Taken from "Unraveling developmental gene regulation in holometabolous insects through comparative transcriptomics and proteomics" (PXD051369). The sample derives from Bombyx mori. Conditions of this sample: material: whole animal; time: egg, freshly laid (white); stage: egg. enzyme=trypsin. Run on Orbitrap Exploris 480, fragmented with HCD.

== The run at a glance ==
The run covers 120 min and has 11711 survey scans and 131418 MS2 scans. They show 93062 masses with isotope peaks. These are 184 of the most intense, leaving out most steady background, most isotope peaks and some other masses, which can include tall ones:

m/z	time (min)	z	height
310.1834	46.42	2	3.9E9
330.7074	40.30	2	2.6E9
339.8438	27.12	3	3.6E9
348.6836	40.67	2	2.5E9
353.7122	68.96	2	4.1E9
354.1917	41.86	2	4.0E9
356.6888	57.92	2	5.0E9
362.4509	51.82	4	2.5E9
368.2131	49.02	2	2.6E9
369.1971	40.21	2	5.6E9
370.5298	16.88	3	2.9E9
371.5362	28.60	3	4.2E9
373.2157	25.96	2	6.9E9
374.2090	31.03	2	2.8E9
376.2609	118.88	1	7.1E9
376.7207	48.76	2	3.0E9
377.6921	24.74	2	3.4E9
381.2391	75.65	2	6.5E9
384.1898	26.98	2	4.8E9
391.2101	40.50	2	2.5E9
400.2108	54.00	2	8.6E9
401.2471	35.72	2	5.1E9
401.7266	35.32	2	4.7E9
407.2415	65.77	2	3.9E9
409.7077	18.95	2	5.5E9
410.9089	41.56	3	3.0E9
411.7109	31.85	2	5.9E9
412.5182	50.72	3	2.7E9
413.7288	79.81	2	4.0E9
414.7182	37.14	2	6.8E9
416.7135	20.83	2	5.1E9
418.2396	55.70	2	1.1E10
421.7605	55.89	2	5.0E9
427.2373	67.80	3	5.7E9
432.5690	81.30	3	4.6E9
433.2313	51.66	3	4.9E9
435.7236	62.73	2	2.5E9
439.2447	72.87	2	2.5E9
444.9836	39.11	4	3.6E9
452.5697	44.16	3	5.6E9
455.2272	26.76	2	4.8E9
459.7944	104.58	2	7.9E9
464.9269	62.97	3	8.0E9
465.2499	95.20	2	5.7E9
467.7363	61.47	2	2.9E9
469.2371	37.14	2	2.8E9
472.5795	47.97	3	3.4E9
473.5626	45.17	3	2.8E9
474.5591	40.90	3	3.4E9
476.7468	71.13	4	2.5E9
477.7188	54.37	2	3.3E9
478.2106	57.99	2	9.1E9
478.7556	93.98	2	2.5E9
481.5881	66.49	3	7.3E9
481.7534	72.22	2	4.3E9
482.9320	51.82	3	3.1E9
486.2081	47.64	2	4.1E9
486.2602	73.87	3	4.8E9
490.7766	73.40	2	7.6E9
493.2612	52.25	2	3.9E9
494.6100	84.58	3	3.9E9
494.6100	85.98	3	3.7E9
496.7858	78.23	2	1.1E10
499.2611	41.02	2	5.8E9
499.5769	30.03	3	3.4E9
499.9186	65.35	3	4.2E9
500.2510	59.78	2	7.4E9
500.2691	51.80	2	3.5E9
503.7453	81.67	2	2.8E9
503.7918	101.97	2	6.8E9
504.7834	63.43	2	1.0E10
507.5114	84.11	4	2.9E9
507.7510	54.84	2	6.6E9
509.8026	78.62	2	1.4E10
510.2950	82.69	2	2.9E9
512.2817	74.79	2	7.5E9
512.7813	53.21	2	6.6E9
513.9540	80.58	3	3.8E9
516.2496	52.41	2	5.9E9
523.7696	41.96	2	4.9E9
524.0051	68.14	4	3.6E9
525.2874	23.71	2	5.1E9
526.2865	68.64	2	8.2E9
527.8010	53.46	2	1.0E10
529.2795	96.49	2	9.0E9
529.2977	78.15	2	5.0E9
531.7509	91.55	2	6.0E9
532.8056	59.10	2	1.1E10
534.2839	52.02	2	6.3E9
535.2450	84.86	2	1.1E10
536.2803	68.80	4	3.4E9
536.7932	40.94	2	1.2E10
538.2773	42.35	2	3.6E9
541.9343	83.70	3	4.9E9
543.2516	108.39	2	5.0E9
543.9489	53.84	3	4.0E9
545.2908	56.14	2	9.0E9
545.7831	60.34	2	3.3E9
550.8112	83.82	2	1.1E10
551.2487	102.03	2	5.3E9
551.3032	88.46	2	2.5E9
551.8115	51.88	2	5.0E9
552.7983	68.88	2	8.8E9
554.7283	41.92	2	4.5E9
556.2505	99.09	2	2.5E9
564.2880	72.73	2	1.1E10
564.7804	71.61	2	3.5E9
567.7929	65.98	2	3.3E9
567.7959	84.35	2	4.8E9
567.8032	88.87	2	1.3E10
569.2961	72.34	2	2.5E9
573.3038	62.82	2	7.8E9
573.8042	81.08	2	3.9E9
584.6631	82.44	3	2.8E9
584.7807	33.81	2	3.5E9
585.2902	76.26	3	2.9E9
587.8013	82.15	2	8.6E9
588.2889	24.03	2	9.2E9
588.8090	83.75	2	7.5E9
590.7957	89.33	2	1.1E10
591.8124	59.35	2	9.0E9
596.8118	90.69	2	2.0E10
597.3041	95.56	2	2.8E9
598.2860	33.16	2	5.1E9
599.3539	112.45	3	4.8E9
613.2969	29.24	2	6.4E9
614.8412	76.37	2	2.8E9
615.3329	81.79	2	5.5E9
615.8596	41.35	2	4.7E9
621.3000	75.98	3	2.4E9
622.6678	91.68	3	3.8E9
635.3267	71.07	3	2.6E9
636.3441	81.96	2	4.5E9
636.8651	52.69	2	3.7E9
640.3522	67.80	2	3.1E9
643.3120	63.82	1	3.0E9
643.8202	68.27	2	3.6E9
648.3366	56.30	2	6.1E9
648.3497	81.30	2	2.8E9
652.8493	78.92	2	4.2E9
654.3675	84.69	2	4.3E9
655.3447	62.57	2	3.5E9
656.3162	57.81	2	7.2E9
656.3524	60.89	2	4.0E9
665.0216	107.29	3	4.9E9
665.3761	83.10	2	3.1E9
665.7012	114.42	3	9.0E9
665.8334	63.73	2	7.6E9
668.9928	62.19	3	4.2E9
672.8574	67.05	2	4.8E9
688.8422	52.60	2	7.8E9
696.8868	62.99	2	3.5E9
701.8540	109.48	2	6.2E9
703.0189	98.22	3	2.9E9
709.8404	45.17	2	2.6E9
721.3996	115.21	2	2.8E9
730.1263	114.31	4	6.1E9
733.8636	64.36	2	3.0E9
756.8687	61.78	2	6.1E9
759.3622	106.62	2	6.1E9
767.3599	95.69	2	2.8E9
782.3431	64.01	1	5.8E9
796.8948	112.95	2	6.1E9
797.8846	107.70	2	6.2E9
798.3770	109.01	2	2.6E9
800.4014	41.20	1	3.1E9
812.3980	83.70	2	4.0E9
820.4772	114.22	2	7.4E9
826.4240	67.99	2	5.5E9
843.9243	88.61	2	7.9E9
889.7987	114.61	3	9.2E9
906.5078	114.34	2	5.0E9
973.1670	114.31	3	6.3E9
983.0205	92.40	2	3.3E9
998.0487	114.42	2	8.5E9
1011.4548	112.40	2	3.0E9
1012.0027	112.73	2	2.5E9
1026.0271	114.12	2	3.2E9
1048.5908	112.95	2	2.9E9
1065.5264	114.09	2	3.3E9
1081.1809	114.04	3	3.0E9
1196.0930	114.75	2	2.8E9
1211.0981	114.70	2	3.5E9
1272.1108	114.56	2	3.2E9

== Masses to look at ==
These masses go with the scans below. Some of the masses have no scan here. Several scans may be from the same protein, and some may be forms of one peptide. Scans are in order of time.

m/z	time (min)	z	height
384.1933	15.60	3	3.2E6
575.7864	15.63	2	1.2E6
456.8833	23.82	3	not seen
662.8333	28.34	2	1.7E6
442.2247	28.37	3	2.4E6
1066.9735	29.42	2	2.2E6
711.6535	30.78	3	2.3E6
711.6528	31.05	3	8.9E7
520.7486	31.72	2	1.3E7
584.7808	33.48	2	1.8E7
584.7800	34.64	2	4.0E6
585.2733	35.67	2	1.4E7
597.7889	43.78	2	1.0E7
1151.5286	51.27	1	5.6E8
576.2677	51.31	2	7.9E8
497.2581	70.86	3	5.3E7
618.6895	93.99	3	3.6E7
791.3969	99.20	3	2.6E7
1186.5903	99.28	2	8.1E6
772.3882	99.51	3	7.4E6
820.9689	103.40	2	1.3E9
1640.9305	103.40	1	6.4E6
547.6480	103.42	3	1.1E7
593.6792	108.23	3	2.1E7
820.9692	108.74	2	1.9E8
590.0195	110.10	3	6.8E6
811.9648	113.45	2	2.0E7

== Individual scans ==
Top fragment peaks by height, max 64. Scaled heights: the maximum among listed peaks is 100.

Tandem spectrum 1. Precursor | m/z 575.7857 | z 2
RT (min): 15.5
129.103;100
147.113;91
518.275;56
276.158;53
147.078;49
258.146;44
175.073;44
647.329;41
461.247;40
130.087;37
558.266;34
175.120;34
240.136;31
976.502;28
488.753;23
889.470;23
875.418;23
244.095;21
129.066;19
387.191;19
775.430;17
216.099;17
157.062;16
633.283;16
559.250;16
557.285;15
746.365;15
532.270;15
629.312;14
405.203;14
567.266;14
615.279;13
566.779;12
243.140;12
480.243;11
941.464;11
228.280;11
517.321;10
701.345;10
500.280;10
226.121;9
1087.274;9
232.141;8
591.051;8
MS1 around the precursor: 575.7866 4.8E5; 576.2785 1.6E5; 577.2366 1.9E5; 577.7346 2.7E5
Matched peaks: 129.103: y1-H2O, 147.113: y1, 518.275: y4, 276.158: y2, 147.078: a2, 258.146: y2-H2O, 175.073: b2, 647.329: y5, 130.087: y1-NH3, 976.502: y8, 488.753: y8^2, 889.470: y7, 875.418: b8, 244.095: b3-H2O, 387.191: y3-H2O, 775.430: y6, 157.062: b2-H2O, 633.283: b6, 746.365: b7, 532.270: y9^2, 629.312: y5-H2O, 405.203: y3, 567.266: precursor-NH3^2, 615.279: b6-H2O, 566.779: precursor-H2O^2, 480.243: y8-NH3^2, 500.280: y4-H2O
Ranked matches:
1. SSSNKELEEK (near certain)

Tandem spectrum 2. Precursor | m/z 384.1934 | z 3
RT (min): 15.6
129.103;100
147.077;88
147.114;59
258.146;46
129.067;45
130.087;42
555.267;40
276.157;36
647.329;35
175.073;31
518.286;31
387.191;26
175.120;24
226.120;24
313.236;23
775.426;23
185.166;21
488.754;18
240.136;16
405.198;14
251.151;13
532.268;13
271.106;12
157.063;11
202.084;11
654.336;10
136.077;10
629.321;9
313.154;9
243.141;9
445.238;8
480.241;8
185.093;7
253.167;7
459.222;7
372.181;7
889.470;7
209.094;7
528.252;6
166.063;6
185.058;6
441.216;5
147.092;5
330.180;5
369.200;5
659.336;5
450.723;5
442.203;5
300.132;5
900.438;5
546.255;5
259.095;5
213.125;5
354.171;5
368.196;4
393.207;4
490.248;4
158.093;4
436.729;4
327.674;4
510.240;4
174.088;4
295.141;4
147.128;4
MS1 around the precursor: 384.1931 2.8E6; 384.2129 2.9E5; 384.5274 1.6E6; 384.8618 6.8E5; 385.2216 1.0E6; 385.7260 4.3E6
The same neutral mass as scan 1, in a different charge state and at about the same time. Shared peaks include scan 1's y2, y3, y4, y5, y6, y7, y8^2 and y9^2.
Matched peaks: 129.103: y1-H2O, 147.077: a2, 147.114: y1, 258.146: y2-H2O, 130.087: y1-NH3, 276.157: y2, 647.329: y5, 175.073: b2, 518.286: y4, 387.191: y3-H2O, 775.426: y6, 488.754: y8^2, 405.198: y3, 532.268: y9^2, 157.063: b2-H2O, 202.084: internal-SN, 629.321: y5-H2O, 445.238: y7^2, 480.241: y8-NH3^2, 459.222: internal-SNKE, 372.181: internal-ELE, 889.470: y7, 330.180: internal-SNK, 259.095: internal-EE, 354.171: internal-ELE-H2O, 436.729: y7-NH3^2, 174.088: internal-SN-CO
Ranked matches:
1. SSSNKELEEK (near certain)

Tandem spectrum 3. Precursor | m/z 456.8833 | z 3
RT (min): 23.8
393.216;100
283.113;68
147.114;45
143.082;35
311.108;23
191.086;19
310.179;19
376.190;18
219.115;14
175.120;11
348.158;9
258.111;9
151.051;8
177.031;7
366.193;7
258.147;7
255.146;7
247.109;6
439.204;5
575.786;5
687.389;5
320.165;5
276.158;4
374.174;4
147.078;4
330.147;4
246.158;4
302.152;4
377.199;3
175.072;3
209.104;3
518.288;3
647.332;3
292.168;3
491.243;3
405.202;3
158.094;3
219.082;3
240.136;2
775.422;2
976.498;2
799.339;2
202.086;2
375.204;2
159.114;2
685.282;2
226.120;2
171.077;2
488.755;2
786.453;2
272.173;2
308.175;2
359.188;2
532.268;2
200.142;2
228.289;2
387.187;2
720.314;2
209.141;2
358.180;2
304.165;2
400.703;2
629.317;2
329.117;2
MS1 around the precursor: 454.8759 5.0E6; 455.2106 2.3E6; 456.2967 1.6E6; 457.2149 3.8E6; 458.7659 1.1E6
Relative to scan 2, this peptide measures about 218.07 Da heavier. Shared peaks include scan 2's y1, y2, y3, y4, y5, y6, y8^2 and y9^2.
Matched peaks: 147.114: y1, 191.086: a2, 258.147: y2-H2O, 575.786: y10^2, 276.158: y2, 518.288: y4, 647.332: y5, 405.202: y3, 219.082: b2, 775.422: y6, 976.498: y8, 488.755: y8^2, 532.268: y9^2, 387.187: y3-H2O, 629.317: y5-H2O
Ranked matches:
1. SMSSSNKELEEK (near certain)

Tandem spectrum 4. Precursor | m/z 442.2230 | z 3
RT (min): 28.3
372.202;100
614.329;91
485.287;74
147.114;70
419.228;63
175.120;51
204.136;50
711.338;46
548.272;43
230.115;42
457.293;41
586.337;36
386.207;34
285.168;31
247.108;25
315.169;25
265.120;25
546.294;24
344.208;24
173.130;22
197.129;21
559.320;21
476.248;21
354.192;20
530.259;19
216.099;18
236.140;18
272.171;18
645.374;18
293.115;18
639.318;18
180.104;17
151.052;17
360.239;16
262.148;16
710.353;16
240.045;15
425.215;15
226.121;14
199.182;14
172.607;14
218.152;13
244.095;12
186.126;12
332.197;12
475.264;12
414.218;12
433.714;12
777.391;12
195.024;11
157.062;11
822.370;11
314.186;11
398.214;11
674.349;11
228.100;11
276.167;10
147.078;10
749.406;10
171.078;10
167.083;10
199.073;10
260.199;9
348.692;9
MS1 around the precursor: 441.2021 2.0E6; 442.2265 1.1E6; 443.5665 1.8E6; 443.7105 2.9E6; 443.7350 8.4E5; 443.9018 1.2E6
Matched peaks: 372.202: b3, 614.329: b5, 485.287: b4, 147.114: y1, 419.228: y4, 204.136: y2, 711.338: y6, 548.272: y5, 457.293: a4, 586.337: a5, 285.168: b2, 315.169: y3-NH3, 265.120: internal-EY-CO, 344.208: a3, 354.192: b3-H2O, 530.259: y5-H2O, 216.099: internal-QS, 293.115: internal-EY, 186.126: y2-H2O, 332.197: y3, 777.391: b6, 822.370: y7-H2O, 314.186: y3-H2O
Ranked matches:
1. RQSLEYESQGK (near certain)

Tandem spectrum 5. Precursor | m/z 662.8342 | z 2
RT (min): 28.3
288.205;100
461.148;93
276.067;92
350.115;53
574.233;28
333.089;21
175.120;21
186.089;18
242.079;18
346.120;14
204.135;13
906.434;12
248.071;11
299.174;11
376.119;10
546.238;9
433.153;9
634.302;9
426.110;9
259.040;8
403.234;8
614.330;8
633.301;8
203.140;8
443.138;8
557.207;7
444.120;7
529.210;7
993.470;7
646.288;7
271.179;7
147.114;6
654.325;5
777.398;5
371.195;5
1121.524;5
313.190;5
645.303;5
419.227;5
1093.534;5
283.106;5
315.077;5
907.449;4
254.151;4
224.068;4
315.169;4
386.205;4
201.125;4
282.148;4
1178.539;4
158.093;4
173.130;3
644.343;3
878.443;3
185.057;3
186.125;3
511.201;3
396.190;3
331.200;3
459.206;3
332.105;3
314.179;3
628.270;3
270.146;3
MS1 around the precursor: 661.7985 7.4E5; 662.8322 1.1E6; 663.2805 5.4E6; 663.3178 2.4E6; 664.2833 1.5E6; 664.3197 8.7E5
The same neutral mass as scan 4, in a different charge state and at about the same time. The peaks in common include scan 4's b5, b6, y1, y2 and y4.
Matched peaks: 204.135: y2, 906.434: b7, 614.330: b5, 993.470: b8, 147.114: y1, 654.325: precursor-NH3^2, 777.398: b6, 1121.524: b9, 419.227: y4, 1093.534: a9, 315.169: y3-NH3, 1178.539: b10, 878.443: a7, 186.125: y2-H2O
Ranked matches:
1. RQSLEYESQGK (likely)

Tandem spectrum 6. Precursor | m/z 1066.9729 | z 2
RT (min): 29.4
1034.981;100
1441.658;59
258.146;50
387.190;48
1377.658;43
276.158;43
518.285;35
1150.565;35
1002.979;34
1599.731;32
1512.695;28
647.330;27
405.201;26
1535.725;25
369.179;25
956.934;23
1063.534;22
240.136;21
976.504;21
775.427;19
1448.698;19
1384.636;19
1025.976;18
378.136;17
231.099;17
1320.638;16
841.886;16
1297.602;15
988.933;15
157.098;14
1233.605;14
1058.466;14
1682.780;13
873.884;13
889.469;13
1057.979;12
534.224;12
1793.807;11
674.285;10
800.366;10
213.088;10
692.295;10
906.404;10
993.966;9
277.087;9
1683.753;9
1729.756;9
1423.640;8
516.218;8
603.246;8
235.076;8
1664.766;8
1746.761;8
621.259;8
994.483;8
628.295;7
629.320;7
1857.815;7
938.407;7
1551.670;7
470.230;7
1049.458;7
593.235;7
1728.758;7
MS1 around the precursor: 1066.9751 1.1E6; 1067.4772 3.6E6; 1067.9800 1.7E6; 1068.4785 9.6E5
Against scan 3, the neutral mass is about 764.30 Da heavier. Shared peaks include scan 3's y2, y3, y4, y5, y6 and y8.
Matched peaks: 258.146: y2-H2O, 387.190: y3-H2O, 276.158: y2, 518.285: y4, 1150.565: y10, 647.330: y5, 405.201: y3, 1063.534: y9, 976.504: y8, 775.427: y6, 1384.636: y12, 1320.638: y12-CH4SO, 1297.602: y11, 1233.605: y11-CH4SO, 889.469: y7, 629.320: y5-H2O
Ranked matches:
1. C(+57.02)AEMSAVSM(+15.99)SSSNKELEEK (very likely)

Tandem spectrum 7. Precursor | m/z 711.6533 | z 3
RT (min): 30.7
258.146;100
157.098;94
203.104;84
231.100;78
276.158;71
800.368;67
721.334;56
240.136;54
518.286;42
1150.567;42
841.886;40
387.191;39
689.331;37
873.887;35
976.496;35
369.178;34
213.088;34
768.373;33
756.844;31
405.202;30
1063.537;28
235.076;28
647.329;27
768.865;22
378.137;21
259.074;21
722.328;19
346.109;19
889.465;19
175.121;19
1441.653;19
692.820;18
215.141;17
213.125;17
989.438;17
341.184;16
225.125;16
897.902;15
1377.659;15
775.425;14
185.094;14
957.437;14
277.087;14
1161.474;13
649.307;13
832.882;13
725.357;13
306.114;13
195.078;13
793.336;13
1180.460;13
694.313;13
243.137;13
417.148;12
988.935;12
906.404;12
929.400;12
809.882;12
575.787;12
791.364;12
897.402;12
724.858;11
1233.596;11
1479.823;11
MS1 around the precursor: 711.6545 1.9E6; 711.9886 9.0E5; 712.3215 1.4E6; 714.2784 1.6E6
Same neutral mass as scan 6, at another charge. Recurring here: that scan's y3, y4, y5, y6, y7, y8, y9 and y10.
Matched peaks: 258.146: y2-H2O, 203.104: y3^2, 276.158: y2, 518.286: y4, 1150.567: y10, 387.191: y3-H2O, 976.496: y8, 405.202: y3, 1063.537: y9, 647.329: y5, 768.865: y14-H2O^2, 889.465: y7, 692.820: y12^2, 775.425: y6, 649.307: y11^2, 929.400: b17^2, 575.787: y10^2
Ranked matches:
1. C(+57.02)AEMSAVSM(+15.99)SSSNKELEEK (very likely)

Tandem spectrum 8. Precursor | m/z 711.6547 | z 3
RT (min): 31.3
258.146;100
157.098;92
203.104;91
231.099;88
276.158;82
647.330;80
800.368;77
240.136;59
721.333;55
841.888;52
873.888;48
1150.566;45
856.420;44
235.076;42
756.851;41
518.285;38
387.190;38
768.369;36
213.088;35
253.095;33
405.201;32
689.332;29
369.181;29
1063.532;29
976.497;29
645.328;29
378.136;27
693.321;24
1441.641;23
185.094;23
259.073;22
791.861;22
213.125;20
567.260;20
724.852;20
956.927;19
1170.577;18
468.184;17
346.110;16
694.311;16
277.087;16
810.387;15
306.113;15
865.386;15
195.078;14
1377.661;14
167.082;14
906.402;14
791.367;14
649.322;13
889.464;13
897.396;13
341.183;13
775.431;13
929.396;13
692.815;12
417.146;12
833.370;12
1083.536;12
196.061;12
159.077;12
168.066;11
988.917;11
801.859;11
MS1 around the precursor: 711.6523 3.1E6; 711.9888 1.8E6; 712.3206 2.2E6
Same precursor as scan 7. Recurring here: scan 7's y4, y5, y6, y7, y8, y9, y10 and y12^2.
Matched peaks: 258.146: y2-H2O, 203.104: y3^2, 276.158: y2, 647.330: y5, 1150.566: y10, 518.285: y4, 387.190: y3-H2O, 405.201: y3, 1063.532: y9, 976.497: y8, 889.464: y7, 775.431: y6, 929.396: b17^2, 692.815: y12^2
Ranked matches:
1. C(+57.02)AEMSAVSM(+15.99)SSSNKELEEK (likely)
2. C(+57.02)AEM(+15.99)SAVSMSSSNKELEEK (long shot)

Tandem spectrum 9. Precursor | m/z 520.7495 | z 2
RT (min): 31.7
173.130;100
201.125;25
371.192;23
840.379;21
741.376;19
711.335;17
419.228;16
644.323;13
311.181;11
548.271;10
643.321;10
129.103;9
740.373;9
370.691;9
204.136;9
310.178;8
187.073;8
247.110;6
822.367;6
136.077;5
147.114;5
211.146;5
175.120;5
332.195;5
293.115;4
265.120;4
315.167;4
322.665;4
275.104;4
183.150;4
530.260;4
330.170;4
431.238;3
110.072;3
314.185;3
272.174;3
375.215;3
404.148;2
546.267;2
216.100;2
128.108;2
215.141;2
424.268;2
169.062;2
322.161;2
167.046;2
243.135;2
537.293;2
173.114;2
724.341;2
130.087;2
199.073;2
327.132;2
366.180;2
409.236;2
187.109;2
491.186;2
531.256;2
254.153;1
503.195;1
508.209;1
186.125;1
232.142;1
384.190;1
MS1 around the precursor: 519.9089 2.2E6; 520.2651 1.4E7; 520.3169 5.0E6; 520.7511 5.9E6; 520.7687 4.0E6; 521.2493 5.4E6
Compared with scan 4, this peptide measures about 284.16 Da lighter. The peaks in common include scan 4's y1, y2, y3, y4, y5 and y6. Moved by the same mass: scan 4's b4 to 201.125 (b2 here), b5 to 330.170 (b3 here).
Matched peaks: 173.130: a2, 201.125: b2, 840.379: y7, 711.335: y6, 419.228: y4, 548.271: y5, 129.103: y1-H2O, 204.136: y2, 822.367: y7-H2O, 136.077: Imm-Y, 147.114: y1, 332.195: y3, 293.115: internal-EY, 265.120: internal-EY-CO, 315.167: y3-NH3, 275.104: internal-EY-H2O, 530.260: y5-H2O, 330.170: b3, 314.185: y3-H2O, 216.100: internal-SQ, 215.141: internal-LE-CO, 243.135: internal-LE, 130.087: y1-NH3, 187.109: y2-NH3, 508.209: internal-YESQ, 186.125: y2-H2O
Ranked matches:
1. SLEYESQGK (near certain)

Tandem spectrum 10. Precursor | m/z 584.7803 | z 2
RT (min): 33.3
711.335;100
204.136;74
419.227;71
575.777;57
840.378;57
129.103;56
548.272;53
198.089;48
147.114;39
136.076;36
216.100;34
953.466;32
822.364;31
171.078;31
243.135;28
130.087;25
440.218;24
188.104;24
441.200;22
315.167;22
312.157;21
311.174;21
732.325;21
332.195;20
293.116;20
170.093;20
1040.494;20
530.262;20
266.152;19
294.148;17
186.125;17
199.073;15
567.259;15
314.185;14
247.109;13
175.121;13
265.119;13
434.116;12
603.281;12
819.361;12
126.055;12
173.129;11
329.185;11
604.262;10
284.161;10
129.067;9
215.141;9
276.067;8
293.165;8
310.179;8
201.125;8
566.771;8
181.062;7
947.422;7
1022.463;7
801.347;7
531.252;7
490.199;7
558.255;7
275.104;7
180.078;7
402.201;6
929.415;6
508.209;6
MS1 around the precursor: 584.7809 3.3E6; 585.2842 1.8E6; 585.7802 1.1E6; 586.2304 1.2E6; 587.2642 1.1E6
Compared with scan 9, this peptide measures about 128.06 Da heavier. Recurring here: scan 9's y1, y2, y3, y4, y5, y6 and y7. Moved by the same mass: scan 9's b2 to 329.185 (b3 here).
Matched peaks: 711.335: y6, 204.136: y2, 419.227: y4, 575.777: precursor-H2O^2, 840.378: y7, 129.103: y1-H2O, 548.272: y5, 198.089: b2-H2O, 147.114: y1, 136.076: Imm-Y, 216.100: b2, 953.466: y8, 822.364: y7-H2O, 243.135: internal-LE, 130.087: y1-NH3, 440.218: b4-H2O, 188.104: a2, 441.200: b4-NH3, 315.167: y3-NH3, 312.157: b3-NH3, 311.174: b3-H2O, 732.325: b6-H2O, 332.195: y3, 293.116: internal-EY, 1040.494: y9, 530.262: y5-H2O, 186.125: y2-H2O, 199.073: b2-NH3, 314.185: y3-H2O, 265.119: internal-EY-CO, 603.281: b5-H2O, 819.361: b7-H2O, 173.129: internal-SL-CO, 329.185: b3, 604.262: b5-NH3, 215.141: internal-LE-CO, 201.125: internal-SL, 947.422: b8-H2O, 275.104: internal-EY-H2O, 402.201: y4-NH3, 508.209: internal-YESQ
Ranked matches:
1. QSLEYESQGK (near certain)

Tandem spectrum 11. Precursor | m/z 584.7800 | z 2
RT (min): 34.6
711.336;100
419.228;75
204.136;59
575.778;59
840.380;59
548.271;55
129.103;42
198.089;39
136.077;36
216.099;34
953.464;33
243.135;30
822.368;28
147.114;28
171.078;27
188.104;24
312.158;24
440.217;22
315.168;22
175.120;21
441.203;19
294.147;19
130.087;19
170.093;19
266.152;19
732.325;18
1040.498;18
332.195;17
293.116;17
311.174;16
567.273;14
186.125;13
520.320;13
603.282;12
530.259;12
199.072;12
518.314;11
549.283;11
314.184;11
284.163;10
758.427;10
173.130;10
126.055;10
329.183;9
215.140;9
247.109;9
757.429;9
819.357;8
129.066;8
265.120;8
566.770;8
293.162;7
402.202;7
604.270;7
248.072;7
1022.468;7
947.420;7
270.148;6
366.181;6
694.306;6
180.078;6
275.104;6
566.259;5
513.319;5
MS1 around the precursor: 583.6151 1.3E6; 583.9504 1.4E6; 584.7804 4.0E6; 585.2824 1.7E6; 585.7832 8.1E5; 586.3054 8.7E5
Same precursor as scan 10. The peaks in common include scan 10's y2, y3, y4, y5, y6, y7, y8 and y9.
Matched peaks: 711.336: y6, 419.228: y4, 204.136: y2, 575.778: precursor-H2O^2, 840.380: y7, 548.271: y5, 129.103: y1-H2O, 198.089: b2-H2O, 136.077: Imm-Y, 216.099: b2, 953.464: y8, 243.135: internal-LE, 822.368: y7-H2O, 147.114: y1, 188.104: a2, 312.158: b3-NH3, 440.217: b4-H2O, 315.168: y3-NH3, 441.203: b4-NH3, 130.087: y1-NH3, 732.325: b6-H2O, 1040.498: y9, 332.195: y3, 293.116: internal-EY, 311.174: b3-H2O, 186.125: y2-H2O, 603.282: b5-H2O, 530.259: y5-H2O, 199.072: b2-NH3, 314.184: y3-H2O, 329.183: b3, 215.140: internal-LE-CO, 819.357: b7-H2O, 265.120: internal-EY-CO, 402.202: y4-NH3, 604.270: b5-NH3, 947.420: b8-H2O, 694.306: y6-NH3, 275.104: internal-EY-H2O
Ranked matches:
1. QSLEYESQGK (near certain)

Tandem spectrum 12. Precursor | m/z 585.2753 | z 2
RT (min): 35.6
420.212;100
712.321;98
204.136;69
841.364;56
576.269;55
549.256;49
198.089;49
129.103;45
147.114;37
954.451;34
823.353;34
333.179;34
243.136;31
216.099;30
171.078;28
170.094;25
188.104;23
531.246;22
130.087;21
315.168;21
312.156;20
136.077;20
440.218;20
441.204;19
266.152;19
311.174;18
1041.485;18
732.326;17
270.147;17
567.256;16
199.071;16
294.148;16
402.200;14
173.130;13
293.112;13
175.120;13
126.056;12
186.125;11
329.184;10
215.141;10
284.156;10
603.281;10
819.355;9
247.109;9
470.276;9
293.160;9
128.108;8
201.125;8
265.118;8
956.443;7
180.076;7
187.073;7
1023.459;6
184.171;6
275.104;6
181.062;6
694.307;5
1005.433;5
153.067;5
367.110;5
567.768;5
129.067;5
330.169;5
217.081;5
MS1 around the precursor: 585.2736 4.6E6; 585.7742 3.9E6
Compared with scan 10, this peptide measures about 0.99 Da heavier. The peaks in common include that scan's b2, b3, y1 and y2. Moved by the same mass: scan 10's y3 to 333.179, y4 to 420.212, y5 to 549.256, y6 to 712.321, y7 to 841.364.
Matched peaks: 420.212: y4, 712.321: y6, 204.136: y2, 841.364: y7, 576.269: precursor-H2O^2, 549.256: y5, 198.089: b2-H2O, 129.103: y1-H2O, 147.114: y1, 954.451: y8, 823.353: y7-H2O, 333.179: y3, 243.136: internal-LE, 216.099: b2, 188.104: a2, 531.246: y5-H2O, 130.087: y1-NH3, 315.168: y3-H2O, 312.156: b3-NH3, 136.077: Imm-Y, 440.218: b4-H2O, 441.204: b4-NH3, 311.174: b3-H2O, 1041.485: y9, 732.326: b6-H2O, 199.071: b2-NH3, 402.200: y4-H2O, 173.130: internal-SL-CO, 186.125: y2-H2O, 329.184: b3, 215.141: internal-LE-CO, 603.281: b5-H2O, 819.355: b7-H2O, 201.125: internal-SL, 187.073: internal-Q(+0.98)G, 694.307: y6-H2O, 1005.433: b9-H2O, 330.169: internal-SLE
Ranked matches:
1. QSLEYESQ(+0.98)GK (near certain)

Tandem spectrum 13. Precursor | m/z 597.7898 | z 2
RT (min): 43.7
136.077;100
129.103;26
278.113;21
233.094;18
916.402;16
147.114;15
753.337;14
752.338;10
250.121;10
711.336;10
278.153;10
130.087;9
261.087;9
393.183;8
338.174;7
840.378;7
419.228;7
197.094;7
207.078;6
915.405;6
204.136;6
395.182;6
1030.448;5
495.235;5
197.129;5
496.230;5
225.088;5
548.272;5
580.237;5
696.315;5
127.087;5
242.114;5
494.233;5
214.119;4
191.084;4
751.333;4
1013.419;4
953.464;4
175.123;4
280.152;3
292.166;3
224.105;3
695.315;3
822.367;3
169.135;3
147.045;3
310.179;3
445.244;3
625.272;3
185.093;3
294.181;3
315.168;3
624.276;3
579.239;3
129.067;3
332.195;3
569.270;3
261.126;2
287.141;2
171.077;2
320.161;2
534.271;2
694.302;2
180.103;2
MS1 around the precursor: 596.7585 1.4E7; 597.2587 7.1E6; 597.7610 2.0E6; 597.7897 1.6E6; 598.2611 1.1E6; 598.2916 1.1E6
Relative to scan 10, this peptide measures about 26.02 Da heavier. The peaks in common include that scan's y1, y2, y3, y4, y5, y6, y7 and y8. Moved by the same mass: scan 10's b2 to 242.114.
Matched peaks: 136.077: Imm-Y, 129.103: y1-H2O, 147.114: y1, 711.336: y6, 130.087: y1-NH3, 338.174: b3-NH3, 840.378: y7, 419.228: y4, 204.136: y2, 1030.448: b9-H2O, 225.088: b2-NH3, 548.272: y5, 127.087: a1, 242.114: b2, 214.119: a2, 953.464: y8, 224.105: b2-H2O, 822.367: y7-H2O, 315.168: y3-NH3, 332.195: y3
Ranked matches:
1. (+26.02)-QSLEYESQGK (likely)

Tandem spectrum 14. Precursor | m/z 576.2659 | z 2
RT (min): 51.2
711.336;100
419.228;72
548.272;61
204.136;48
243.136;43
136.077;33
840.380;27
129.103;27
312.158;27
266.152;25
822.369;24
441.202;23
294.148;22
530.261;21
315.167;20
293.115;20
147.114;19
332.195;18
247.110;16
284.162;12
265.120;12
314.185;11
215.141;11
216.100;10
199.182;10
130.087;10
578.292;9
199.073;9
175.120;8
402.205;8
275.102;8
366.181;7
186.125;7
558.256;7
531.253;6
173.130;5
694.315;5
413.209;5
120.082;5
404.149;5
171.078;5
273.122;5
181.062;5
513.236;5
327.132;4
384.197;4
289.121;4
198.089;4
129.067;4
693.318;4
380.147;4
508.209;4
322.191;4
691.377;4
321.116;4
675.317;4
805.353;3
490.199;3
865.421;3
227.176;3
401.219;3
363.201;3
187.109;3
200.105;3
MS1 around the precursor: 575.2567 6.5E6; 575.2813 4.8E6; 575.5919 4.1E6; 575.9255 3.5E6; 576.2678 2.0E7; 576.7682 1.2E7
Against scan 11, the neutral mass is about 17.03 Da lighter. Recurring here: that scan's y1, y2, y3, y4, y5, y6 and y7. Shifted by that mass: that scan's b2 to 199.073, b3 to 312.158.
Matched peaks: 711.336: y6, 419.228: y4, 548.272: y5, 204.136: y2, 243.136: internal-LE, 136.077: Imm-Y, 840.380: y7, 129.103: y1-H2O, 312.158: b3, 822.369: y7-H2O, 441.202: b4, 294.148: b3-H2O, 530.261: y5-H2O, 315.167: y3-NH3, 293.115: internal-EY, 147.114: y1, 332.195: y3, 284.162: a3, 265.120: internal-EY-CO, 314.185: y3-H2O, 215.141: internal-LE-CO, 216.100: internal-SQ, 130.087: y1-NH3, 199.073: b2, 402.205: y4-NH3, 275.102: internal-EY-H2O, 186.125: y2-H2O, 694.315: y6-NH3, 413.209: a4, 171.078: a2, 273.122: internal-SQG, 181.062: b2-H2O, 198.089: internal-SQ-H2O, 380.147: internal-YES, 508.209: internal-YESQ, 401.219: y4-H2O, 187.109: y2-NH3
Ranked matches:
1. (-17.03)-QSLEYESQGK (near certain)

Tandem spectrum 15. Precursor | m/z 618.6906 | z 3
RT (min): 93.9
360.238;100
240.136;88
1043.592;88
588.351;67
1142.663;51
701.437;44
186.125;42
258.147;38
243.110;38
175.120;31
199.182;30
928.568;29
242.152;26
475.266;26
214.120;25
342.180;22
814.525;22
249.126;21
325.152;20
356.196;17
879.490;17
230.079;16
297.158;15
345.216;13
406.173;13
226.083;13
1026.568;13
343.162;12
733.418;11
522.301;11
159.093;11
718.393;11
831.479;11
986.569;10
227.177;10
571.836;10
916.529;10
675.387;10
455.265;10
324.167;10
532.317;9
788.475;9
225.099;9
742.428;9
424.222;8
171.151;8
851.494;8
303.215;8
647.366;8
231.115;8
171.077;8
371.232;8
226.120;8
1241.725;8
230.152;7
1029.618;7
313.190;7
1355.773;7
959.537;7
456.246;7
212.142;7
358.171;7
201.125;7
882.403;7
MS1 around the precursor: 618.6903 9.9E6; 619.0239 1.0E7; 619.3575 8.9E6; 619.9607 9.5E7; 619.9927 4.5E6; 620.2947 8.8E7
Matched peaks: no assignments
Ranked matches: no confident match

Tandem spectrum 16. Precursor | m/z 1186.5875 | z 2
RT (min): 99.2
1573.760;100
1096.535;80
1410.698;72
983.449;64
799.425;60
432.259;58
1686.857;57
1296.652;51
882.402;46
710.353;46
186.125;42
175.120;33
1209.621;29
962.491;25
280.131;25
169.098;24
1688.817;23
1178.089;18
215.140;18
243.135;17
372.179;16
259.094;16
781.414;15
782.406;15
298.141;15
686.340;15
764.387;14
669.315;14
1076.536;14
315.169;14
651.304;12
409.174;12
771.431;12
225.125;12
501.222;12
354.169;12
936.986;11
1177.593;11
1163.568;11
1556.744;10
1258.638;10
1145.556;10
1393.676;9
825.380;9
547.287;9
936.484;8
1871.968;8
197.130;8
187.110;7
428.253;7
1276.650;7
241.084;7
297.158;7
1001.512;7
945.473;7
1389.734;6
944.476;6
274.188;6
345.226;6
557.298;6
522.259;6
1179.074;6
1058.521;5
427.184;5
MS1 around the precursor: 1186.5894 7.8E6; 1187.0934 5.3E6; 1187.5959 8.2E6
Matched peaks: 1573.760: y14, 1096.535: y10, 1410.698: y13, 983.449: y9, 799.425: b6, 432.259: y4, 1686.857: y15, 1296.652: y12, 882.402: y8, 710.353: y6, 175.120: y1, 1209.621: y11, 962.491: b7, 1178.089: precursor-NH3^2, 215.140: a2, 243.135: b2, 372.179: b3, 259.094: internal-EE, 781.414: b6-H2O, 782.406: b6-NH3, 686.340: b5, 669.315: b5-NH3, 1076.536: b8, 315.169: internal-EK(+57.02), 771.431: a6, 225.125: b2-H2O, 501.222: b4, 354.169: b3-H2O, 936.986: y16^2 13C, 1177.593: precursor-H2O^2, 1163.568: b9, 1556.744: y14-NH3, 1258.638: b10-H2O, 1145.556: b9-H2O, 1393.676: y13-NH3, 825.380: y7, 547.287: y5, 936.484: y16^2, 1871.968: y16, 428.253: internal-EK(+57.02)L, 1276.650: b10, 241.084: internal-EE-H2O, 297.158: internal-EK(+57.02)-H2O, 945.473: b7-H2O 13C, 1389.734: b11, 944.476: b7-H2O, 274.188: y2, 345.226: y3, 557.298: internal-LEEK(+57.02), 1058.521: b8-H2O
Ranked matches:
1. ELEEK(+57.02)LYNSILTGDYDSAVR (very likely)

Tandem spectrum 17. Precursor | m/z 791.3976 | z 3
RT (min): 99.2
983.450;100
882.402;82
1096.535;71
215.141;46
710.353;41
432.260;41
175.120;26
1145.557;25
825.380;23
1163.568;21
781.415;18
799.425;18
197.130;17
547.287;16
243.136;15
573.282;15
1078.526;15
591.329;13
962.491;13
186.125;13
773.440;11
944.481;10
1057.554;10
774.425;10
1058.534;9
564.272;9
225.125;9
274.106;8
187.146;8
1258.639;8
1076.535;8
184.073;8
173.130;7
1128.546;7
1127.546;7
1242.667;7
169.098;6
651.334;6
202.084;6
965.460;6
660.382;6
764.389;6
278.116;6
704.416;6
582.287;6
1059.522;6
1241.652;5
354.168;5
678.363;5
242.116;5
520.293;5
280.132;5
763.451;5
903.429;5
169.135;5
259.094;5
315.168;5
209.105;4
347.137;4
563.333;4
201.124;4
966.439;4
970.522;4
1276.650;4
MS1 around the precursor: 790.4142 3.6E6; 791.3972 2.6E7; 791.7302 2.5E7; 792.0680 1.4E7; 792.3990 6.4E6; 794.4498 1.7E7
Same neutral mass as scan 16, at another charge and at about the same time. Recurring here: that scan's y1, y4, y5, y6, y7, y8, y9 and y10.
Matched peaks: 983.450: y9, 882.402: y8, 1096.535: y10, 215.141: a2, 710.353: y6, 432.260: y4, 175.120: y1, 1145.557: b9-H2O, 825.380: y7, 1163.568: b9, 781.415: b6-H2O, 799.425: b6, 547.287: y5, 243.136: b2, 573.282: b9-H2O^2, 1078.526: y10-H2O, 962.491: b7, 944.481: b7-H2O, 225.125: b2-H2O, 274.106: internal-TGD, 1258.639: b10-H2O, 1076.535: b8, 184.073: internal-NS-H2O, 173.130: internal-SI-CO, 202.084: internal-NS, 278.116: internal-YN, 582.287: b9^2, 354.168: b3-H2O, 259.094: internal-EE, 315.168: internal-EK(+57.02), 201.124: internal-SI, 1276.650: b10
Ranked matches:
1. ELEEK(+57.02)LYNSILTGDYDSAVR (likely)

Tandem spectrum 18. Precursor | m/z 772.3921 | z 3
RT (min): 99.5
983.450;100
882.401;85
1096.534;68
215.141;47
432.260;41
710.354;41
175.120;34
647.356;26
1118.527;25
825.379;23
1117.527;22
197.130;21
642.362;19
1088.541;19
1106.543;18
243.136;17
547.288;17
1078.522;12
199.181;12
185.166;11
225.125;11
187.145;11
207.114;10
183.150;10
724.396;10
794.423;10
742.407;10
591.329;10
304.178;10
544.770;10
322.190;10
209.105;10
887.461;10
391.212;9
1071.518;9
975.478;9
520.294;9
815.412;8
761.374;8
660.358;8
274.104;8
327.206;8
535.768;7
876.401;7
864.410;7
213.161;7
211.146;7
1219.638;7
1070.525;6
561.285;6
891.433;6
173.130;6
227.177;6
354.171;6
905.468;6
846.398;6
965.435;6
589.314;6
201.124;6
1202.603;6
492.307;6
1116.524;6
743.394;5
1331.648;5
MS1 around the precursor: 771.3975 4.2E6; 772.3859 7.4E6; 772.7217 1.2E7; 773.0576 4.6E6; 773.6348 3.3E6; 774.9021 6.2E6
Compared with scan 16, the neutral mass is about 57.01 Da lighter. The peaks in common include scan 16's y1, y4, y5, y6, y7, y8, y9 and y10. Moved by the same mass: that scan's b6 to 742.407, b7 to 905.468, b9 to 1106.543, b10 to 1219.638.
Matched peaks: 983.450: y9, 882.401: y8, 1096.534: y10, 215.141: a2, 432.260: y4, 710.354: y6, 175.120: y1, 825.379: y7, 1088.541: b9-H2O, 1106.543: b9, 243.136: b2, 547.288: y5, 1078.522: y10-H2O, 199.181: internal-IL-CO, 225.125: b2-H2O, 724.396: b6-H2O, 742.407: b6, 544.770: b9-H2O^2, 887.461: b7-H2O, 274.104: internal-TGD, 1219.638: b10, 173.130: internal-SI-CO, 227.177: internal-IL, 354.171: b3-H2O, 905.468: b7, 965.435: y9-H2O, 201.124: internal-SI, 1202.603: b10-NH3
Ranked matches:
1. ELEEKLYNSILTGDYDSAVR (near certain)

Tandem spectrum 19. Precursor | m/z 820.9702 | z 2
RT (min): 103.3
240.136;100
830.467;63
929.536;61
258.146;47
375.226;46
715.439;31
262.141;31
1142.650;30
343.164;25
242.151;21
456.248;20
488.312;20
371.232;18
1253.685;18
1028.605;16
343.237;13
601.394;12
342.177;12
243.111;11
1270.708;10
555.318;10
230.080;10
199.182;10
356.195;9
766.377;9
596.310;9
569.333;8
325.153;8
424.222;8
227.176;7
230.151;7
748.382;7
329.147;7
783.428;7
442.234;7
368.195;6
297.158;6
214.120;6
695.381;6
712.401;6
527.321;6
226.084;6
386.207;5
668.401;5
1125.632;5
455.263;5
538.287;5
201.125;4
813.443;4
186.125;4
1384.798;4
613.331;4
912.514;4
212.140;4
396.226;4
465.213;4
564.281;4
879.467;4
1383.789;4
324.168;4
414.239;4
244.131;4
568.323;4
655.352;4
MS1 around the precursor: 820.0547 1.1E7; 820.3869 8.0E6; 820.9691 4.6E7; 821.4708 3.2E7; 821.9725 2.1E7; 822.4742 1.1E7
Matched peaks: 240.136: b3-H2O, 830.467: y7, 929.536: y8, 258.146: b3, 375.226: y3, 715.439: y6, 262.141: y2, 1142.650: y10, 343.164: internal-N(+0.98)NL, 242.151: internal-IQ, 456.248: internal-N(+0.98)NLI, 488.312: y4, 371.232: b4, 1253.685: y11-NH3, 1028.605: y9, 343.237: a4, 601.394: y5, 342.177: internal-QNV, 243.111: internal-QN, 1270.708: y11, 230.080: internal-N(+0.98)N, 199.182: internal-II-CO, 356.195: internal-IQN, 596.310: b6-NH3, 227.176: internal-II, 230.151: a3, 329.147: internal-VN(+0.98)N, 442.234: internal-VN(+0.98)NL, 214.120: internal-NV, 695.381: b7-NH3, 712.401: b7, 1125.632: y10-NH3, 455.263: internal-IQNV, 201.125: internal-SI, 813.443: y7-NH3, 186.125: internal-NV-CO, 1384.798: y12 13C, 613.331: b6, 912.514: y8-NH3, 1383.789: y12, 244.131: y2-H2O
Ranked matches:
1. GSIIQNVVN(+0.98)NLIIDK (very likely)
2. GSIIQNVVNN(+0.98)LIIDK (long shot)

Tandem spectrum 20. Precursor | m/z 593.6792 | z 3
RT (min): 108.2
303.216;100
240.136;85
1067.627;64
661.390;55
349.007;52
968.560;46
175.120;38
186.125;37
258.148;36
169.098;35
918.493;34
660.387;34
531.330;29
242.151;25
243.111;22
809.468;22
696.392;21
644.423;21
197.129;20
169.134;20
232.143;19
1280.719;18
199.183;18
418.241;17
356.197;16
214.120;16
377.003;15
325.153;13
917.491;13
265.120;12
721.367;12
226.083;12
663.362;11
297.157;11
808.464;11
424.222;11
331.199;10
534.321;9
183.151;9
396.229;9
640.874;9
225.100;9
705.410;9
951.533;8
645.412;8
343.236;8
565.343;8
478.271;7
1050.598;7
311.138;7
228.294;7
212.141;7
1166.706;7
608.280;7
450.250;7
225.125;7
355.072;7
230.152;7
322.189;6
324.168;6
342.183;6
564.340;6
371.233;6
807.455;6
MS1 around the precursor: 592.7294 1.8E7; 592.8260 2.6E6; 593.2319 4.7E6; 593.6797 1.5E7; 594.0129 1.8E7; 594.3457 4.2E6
Matched peaks: 303.216: y2, 240.136: b3-H2O, 1067.627: y9, 968.560: y8, 175.120: y1, 186.125: internal-NV-CO, 258.148: b3, 531.330: y4, 242.151: internal-IQ, 243.111: internal-QN, 809.468: y14-NH3^2, 696.392: y12-NH3^2, 644.423: y5, 1280.719: y11, 418.241: y3, 356.197: internal-IQN, 214.120: internal-NV, 325.153: internal-N(-17.03)NL, 424.222: internal-VN(-17.03)NL, 534.321: y9^2, 640.874: y11^2, 951.533: y8-NH3, 343.236: a4, 1050.598: y9-NH3, 311.138: internal-VN(-17.03)N, 1166.706: y10, 230.152: a3, 371.233: b4
Ranked matches:
1. GSIIQNVVN(-17.03)NLIIDKR (long shot)
2. GSIIQNVVNN(-17.03)LIIDKR (long shot)

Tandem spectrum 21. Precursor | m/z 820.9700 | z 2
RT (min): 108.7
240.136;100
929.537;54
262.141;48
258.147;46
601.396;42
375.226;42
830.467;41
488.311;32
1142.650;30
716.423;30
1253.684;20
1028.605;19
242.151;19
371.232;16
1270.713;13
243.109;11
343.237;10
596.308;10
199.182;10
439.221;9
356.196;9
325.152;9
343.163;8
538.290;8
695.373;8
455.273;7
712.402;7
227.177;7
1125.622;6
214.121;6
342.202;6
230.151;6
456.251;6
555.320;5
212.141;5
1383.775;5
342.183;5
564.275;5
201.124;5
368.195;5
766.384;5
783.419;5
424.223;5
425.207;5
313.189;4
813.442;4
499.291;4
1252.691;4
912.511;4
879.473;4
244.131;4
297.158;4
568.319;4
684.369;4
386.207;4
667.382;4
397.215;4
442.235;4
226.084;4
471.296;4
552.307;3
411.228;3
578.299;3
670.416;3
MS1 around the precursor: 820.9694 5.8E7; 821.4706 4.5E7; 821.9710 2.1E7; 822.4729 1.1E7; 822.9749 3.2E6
Same precursor as scan 19, but 5 min later. A modification may sit on another residue here, which would move the fragments between the two sites. Recurring here: that scan's y3, y4, y5, y7, y8, y9, y10 and y11.
Matched peaks: 240.136: b3-H2O, 929.537: y8, 262.141: y2, 258.147: b3, 601.396: y5, 375.226: y3, 830.467: y7, 488.311: y4, 1142.650: y10, 716.423: y6, 1253.684: y11-NH3, 1028.605: y9, 242.151: internal-IQ, 371.232: b4, 1270.713: y11, 243.109: internal-QN, 343.237: a4, 596.308: b6-NH3, 199.182: internal-II-CO, 356.196: internal-IQN, 343.163: internal-NN(+0.98)L, 695.373: b7-NH3, 712.402: b7, 227.177: internal-II, 1125.622: y10-NH3, 214.121: internal-NV, 342.202: internal-N(+0.98)LI, 230.151: a3, 456.251: internal-NN(+0.98)LI, 201.124: internal-SI, 313.189: internal-NVV, 813.442: y7-NH3, 499.291: b5, 1252.691: y11-H2O, 912.511: y8-NH3, 244.131: y2-H2O, 442.235: internal-VNN(+0.98)L, 471.296: a5
Ranked matches:
1. GSIIQNVVNN(+0.98)LIIDK (near certain)

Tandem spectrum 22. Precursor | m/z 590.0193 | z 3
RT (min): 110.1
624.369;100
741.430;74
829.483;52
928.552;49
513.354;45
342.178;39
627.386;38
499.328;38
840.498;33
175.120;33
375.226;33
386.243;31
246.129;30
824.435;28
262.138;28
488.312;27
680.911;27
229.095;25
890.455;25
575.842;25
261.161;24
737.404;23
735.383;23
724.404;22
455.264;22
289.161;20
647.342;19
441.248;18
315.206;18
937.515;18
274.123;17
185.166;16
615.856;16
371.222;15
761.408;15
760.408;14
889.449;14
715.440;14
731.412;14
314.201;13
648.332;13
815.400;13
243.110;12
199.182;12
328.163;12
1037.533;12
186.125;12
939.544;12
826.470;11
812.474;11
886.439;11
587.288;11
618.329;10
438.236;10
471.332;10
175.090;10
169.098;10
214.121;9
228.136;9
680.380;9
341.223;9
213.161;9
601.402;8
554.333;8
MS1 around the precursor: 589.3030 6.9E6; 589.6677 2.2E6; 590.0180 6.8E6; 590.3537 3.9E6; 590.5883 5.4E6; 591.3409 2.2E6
Relative to scan 19, the neutral mass is about 127.11 Da heavier. Shared peaks include scan 19's y2, y3, y4, y5 and y6.
Matched peaks: 741.430: b7, 829.483: y7, 928.552: y8, 342.178: internal-QNV, 627.386: b6, 499.328: b5, 840.498: b8, 375.226: y3, 386.243: b4, 262.138: y2, 488.312: y4, 724.404: b7-NH3, 455.264: internal-IQNV, 441.248: internal-QNVV, 371.222: b7^2, 715.440: y6, 314.201: b6^2, 328.163: internal-VNN, 186.125: b2, 471.332: a5, 169.098: b2-NH3, 341.223: internal-NLI, 601.402: y5
Ranked matches:
1. KGSIIQNVVNNLIIDK (near certain)

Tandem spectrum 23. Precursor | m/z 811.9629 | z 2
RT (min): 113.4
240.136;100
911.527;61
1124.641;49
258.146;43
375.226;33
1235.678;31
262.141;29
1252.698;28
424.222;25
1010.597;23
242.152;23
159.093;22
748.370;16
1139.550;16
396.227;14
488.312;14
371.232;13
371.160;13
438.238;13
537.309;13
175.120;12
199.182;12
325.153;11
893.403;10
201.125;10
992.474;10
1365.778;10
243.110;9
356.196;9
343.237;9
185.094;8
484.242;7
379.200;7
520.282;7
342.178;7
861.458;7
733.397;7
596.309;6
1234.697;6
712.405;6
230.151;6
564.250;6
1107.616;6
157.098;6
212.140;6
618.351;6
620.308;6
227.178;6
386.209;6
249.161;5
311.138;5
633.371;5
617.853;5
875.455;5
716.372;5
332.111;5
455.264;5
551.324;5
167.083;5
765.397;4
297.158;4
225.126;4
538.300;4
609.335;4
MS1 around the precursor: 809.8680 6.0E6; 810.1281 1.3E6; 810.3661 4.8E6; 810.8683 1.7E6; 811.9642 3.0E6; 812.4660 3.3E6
Matched peaks: 240.136: b3-H2O, 911.527: y8, 1124.641: y10, 258.146: b3, 375.226: y3, 1235.678: y11-NH3, 262.141: y2, 1252.698: y11, 424.222: internal-VNN(-17.03)L, 1010.597: y9, 242.152: internal-IQ, 488.312: y4, 371.232: b4, 438.238: internal-NN(-17.03)LI, 199.182: internal-II-CO, 325.153: internal-NN(-17.03)L, 201.125: internal-SI, 1365.778: y12, 243.110: internal-QN, 356.196: internal-IQN, 343.237: a4, 342.178: internal-QNV, 596.309: b6-NH3, 1234.697: y11-H2O, 712.405: b7, 230.151: a3, 1107.616: y10-NH3, 618.351: y11-H2O^2 13C, 227.178: internal-II, 311.138: internal-VNN(-17.03), 617.853: y11-H2O^2, 455.264: internal-IQNV
Ranked matches:
1. GSIIQNVVNN(-17.03)LIIDK (long shot)
2. GSIIQNVVN(-17.03)NLIIDK (long shot)

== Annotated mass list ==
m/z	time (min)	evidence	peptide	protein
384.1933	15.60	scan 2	SSSNKELEEK	Low molecular mass lipoprotein PBMHPC-23 (P09338) (or a close relative)
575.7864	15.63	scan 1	SSSNKELEEK	Low molecular mass lipoprotein PBMHPC-23 (P09338) (or a close relative)
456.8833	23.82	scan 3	SMSSSNKELEEK	Low molecular mass lipoprotein PBMHPC-23 (P09338) (or a close relative)
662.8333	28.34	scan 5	RQSLEYESQGK (uncertain)	Low molecular mass lipoprotein PBMHPC-23 (P09338), if the peptide is right
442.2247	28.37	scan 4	RQSLEYESQGK	Low molecular mass lipoprotein PBMHPC-23 (P09338)
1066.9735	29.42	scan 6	C(+57.02)AEMSAVSM(+15.99)SSSNKELEEK	Low molecular mass lipoprotein PBMHPC-23 (P09338)
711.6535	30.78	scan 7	C(+57.02)AEMSAVSM(+15.99)SSSNKELEEK	Low molecular mass lipoprotein PBMHPC-23 (P09338)
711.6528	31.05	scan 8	C(+57.02)AEMSAVSM(+15.99)SSSNKELEEK (site uncertain)	Low molecular mass lipoprotein PBMHPC-23 (P09338)
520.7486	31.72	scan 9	SLEYESQGK	Low molecular mass lipoprotein PBMHPC-23 (P09338)
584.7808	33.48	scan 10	QSLEYESQGK	Low molecular mass lipoprotein PBMHPC-23 (P09338)
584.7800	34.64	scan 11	QSLEYESQGK	Low molecular mass lipoprotein PBMHPC-23 (P09338)
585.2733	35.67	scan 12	QSLEYESQ(+0.98)GK	Low molecular mass lipoprotein PBMHPC-23 (P09338)
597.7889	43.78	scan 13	(+26.02)-QSLEYESQGK (uncertain)	Low molecular mass lipoprotein PBMHPC-23 (P09338), if the peptide is right
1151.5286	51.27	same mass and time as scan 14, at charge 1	(-17.03)-QSLEYESQGK	Low molecular mass lipoprotein PBMHPC-23 (P09338)
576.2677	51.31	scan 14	(-17.03)-QSLEYESQGK	Low molecular mass lipoprotein PBMHPC-23 (P09338)
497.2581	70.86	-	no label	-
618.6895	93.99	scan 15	no label	-
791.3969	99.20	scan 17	ELEEK(+57.02)LYNSILTGDYDSAVR (uncertain)	Low molecular mass lipoprotein PBMHPC-23 (P09338) (or a close relative), if the peptide is right
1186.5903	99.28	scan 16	ELEEK(+57.02)LYNSILTGDYDSAVR	Low molecular mass lipoprotein PBMHPC-23 (P09338) (or a close relative)
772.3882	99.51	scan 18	ELEEKLYNSILTGDYDSAVR	Low molecular mass lipoprotein PBMHPC-23 (P09338) (or a close relative)
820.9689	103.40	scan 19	GSIIQNVVN(+0.98)NLIIDK (site uncertain)	Low molecular mass lipoprotein PBMHPC-23 (P09338) (or a close relative)
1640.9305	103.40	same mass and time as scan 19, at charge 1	GSIIQNVVN(+0.98)NLIIDK (site uncertain)	Low molecular mass lipoprotein PBMHPC-23 (P09338) (or a close relative)
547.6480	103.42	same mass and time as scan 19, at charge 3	GSIIQNVVN(+0.98)NLIIDK (site uncertain)	Low molecular mass lipoprotein PBMHPC-23 (P09338) (or a close relative)
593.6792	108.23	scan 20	GSIIQNVVN(-17.03)NLIIDKR (only a guess)	Low molecular mass lipoprotein PBMHPC-23 (P09338), if the peptide is right
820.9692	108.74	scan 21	GSIIQNVVNN(+0.98)LIIDK	Low molecular mass lipoprotein PBMHPC-23 (P09338) (or a close relative)
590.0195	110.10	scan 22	KGSIIQNVVNNLIIDK	Low molecular mass lipoprotein PBMHPC-23 (P09338) (or a close relative)
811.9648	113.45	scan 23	GSIIQNVVNN(-17.03)LIIDK (only a guess)	Low molecular mass lipoprotein PBMHPC-23 (P09338) (or a close relative), if the peptide is right

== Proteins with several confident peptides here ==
- Scans 1, 2, 3, 4, 6, 7, 8, 9, 10, 11, 12, 14, 16, 18, 19, 21 and 22: 9 peptides of Low molecular mass lipoprotein PBMHPC-23 (P09338). These scans cover residues 18-76 of its 264 residues. 5 of the peptides could also come from a close relative. Scans 5, 13, 17, 20 and 23 may belong here too.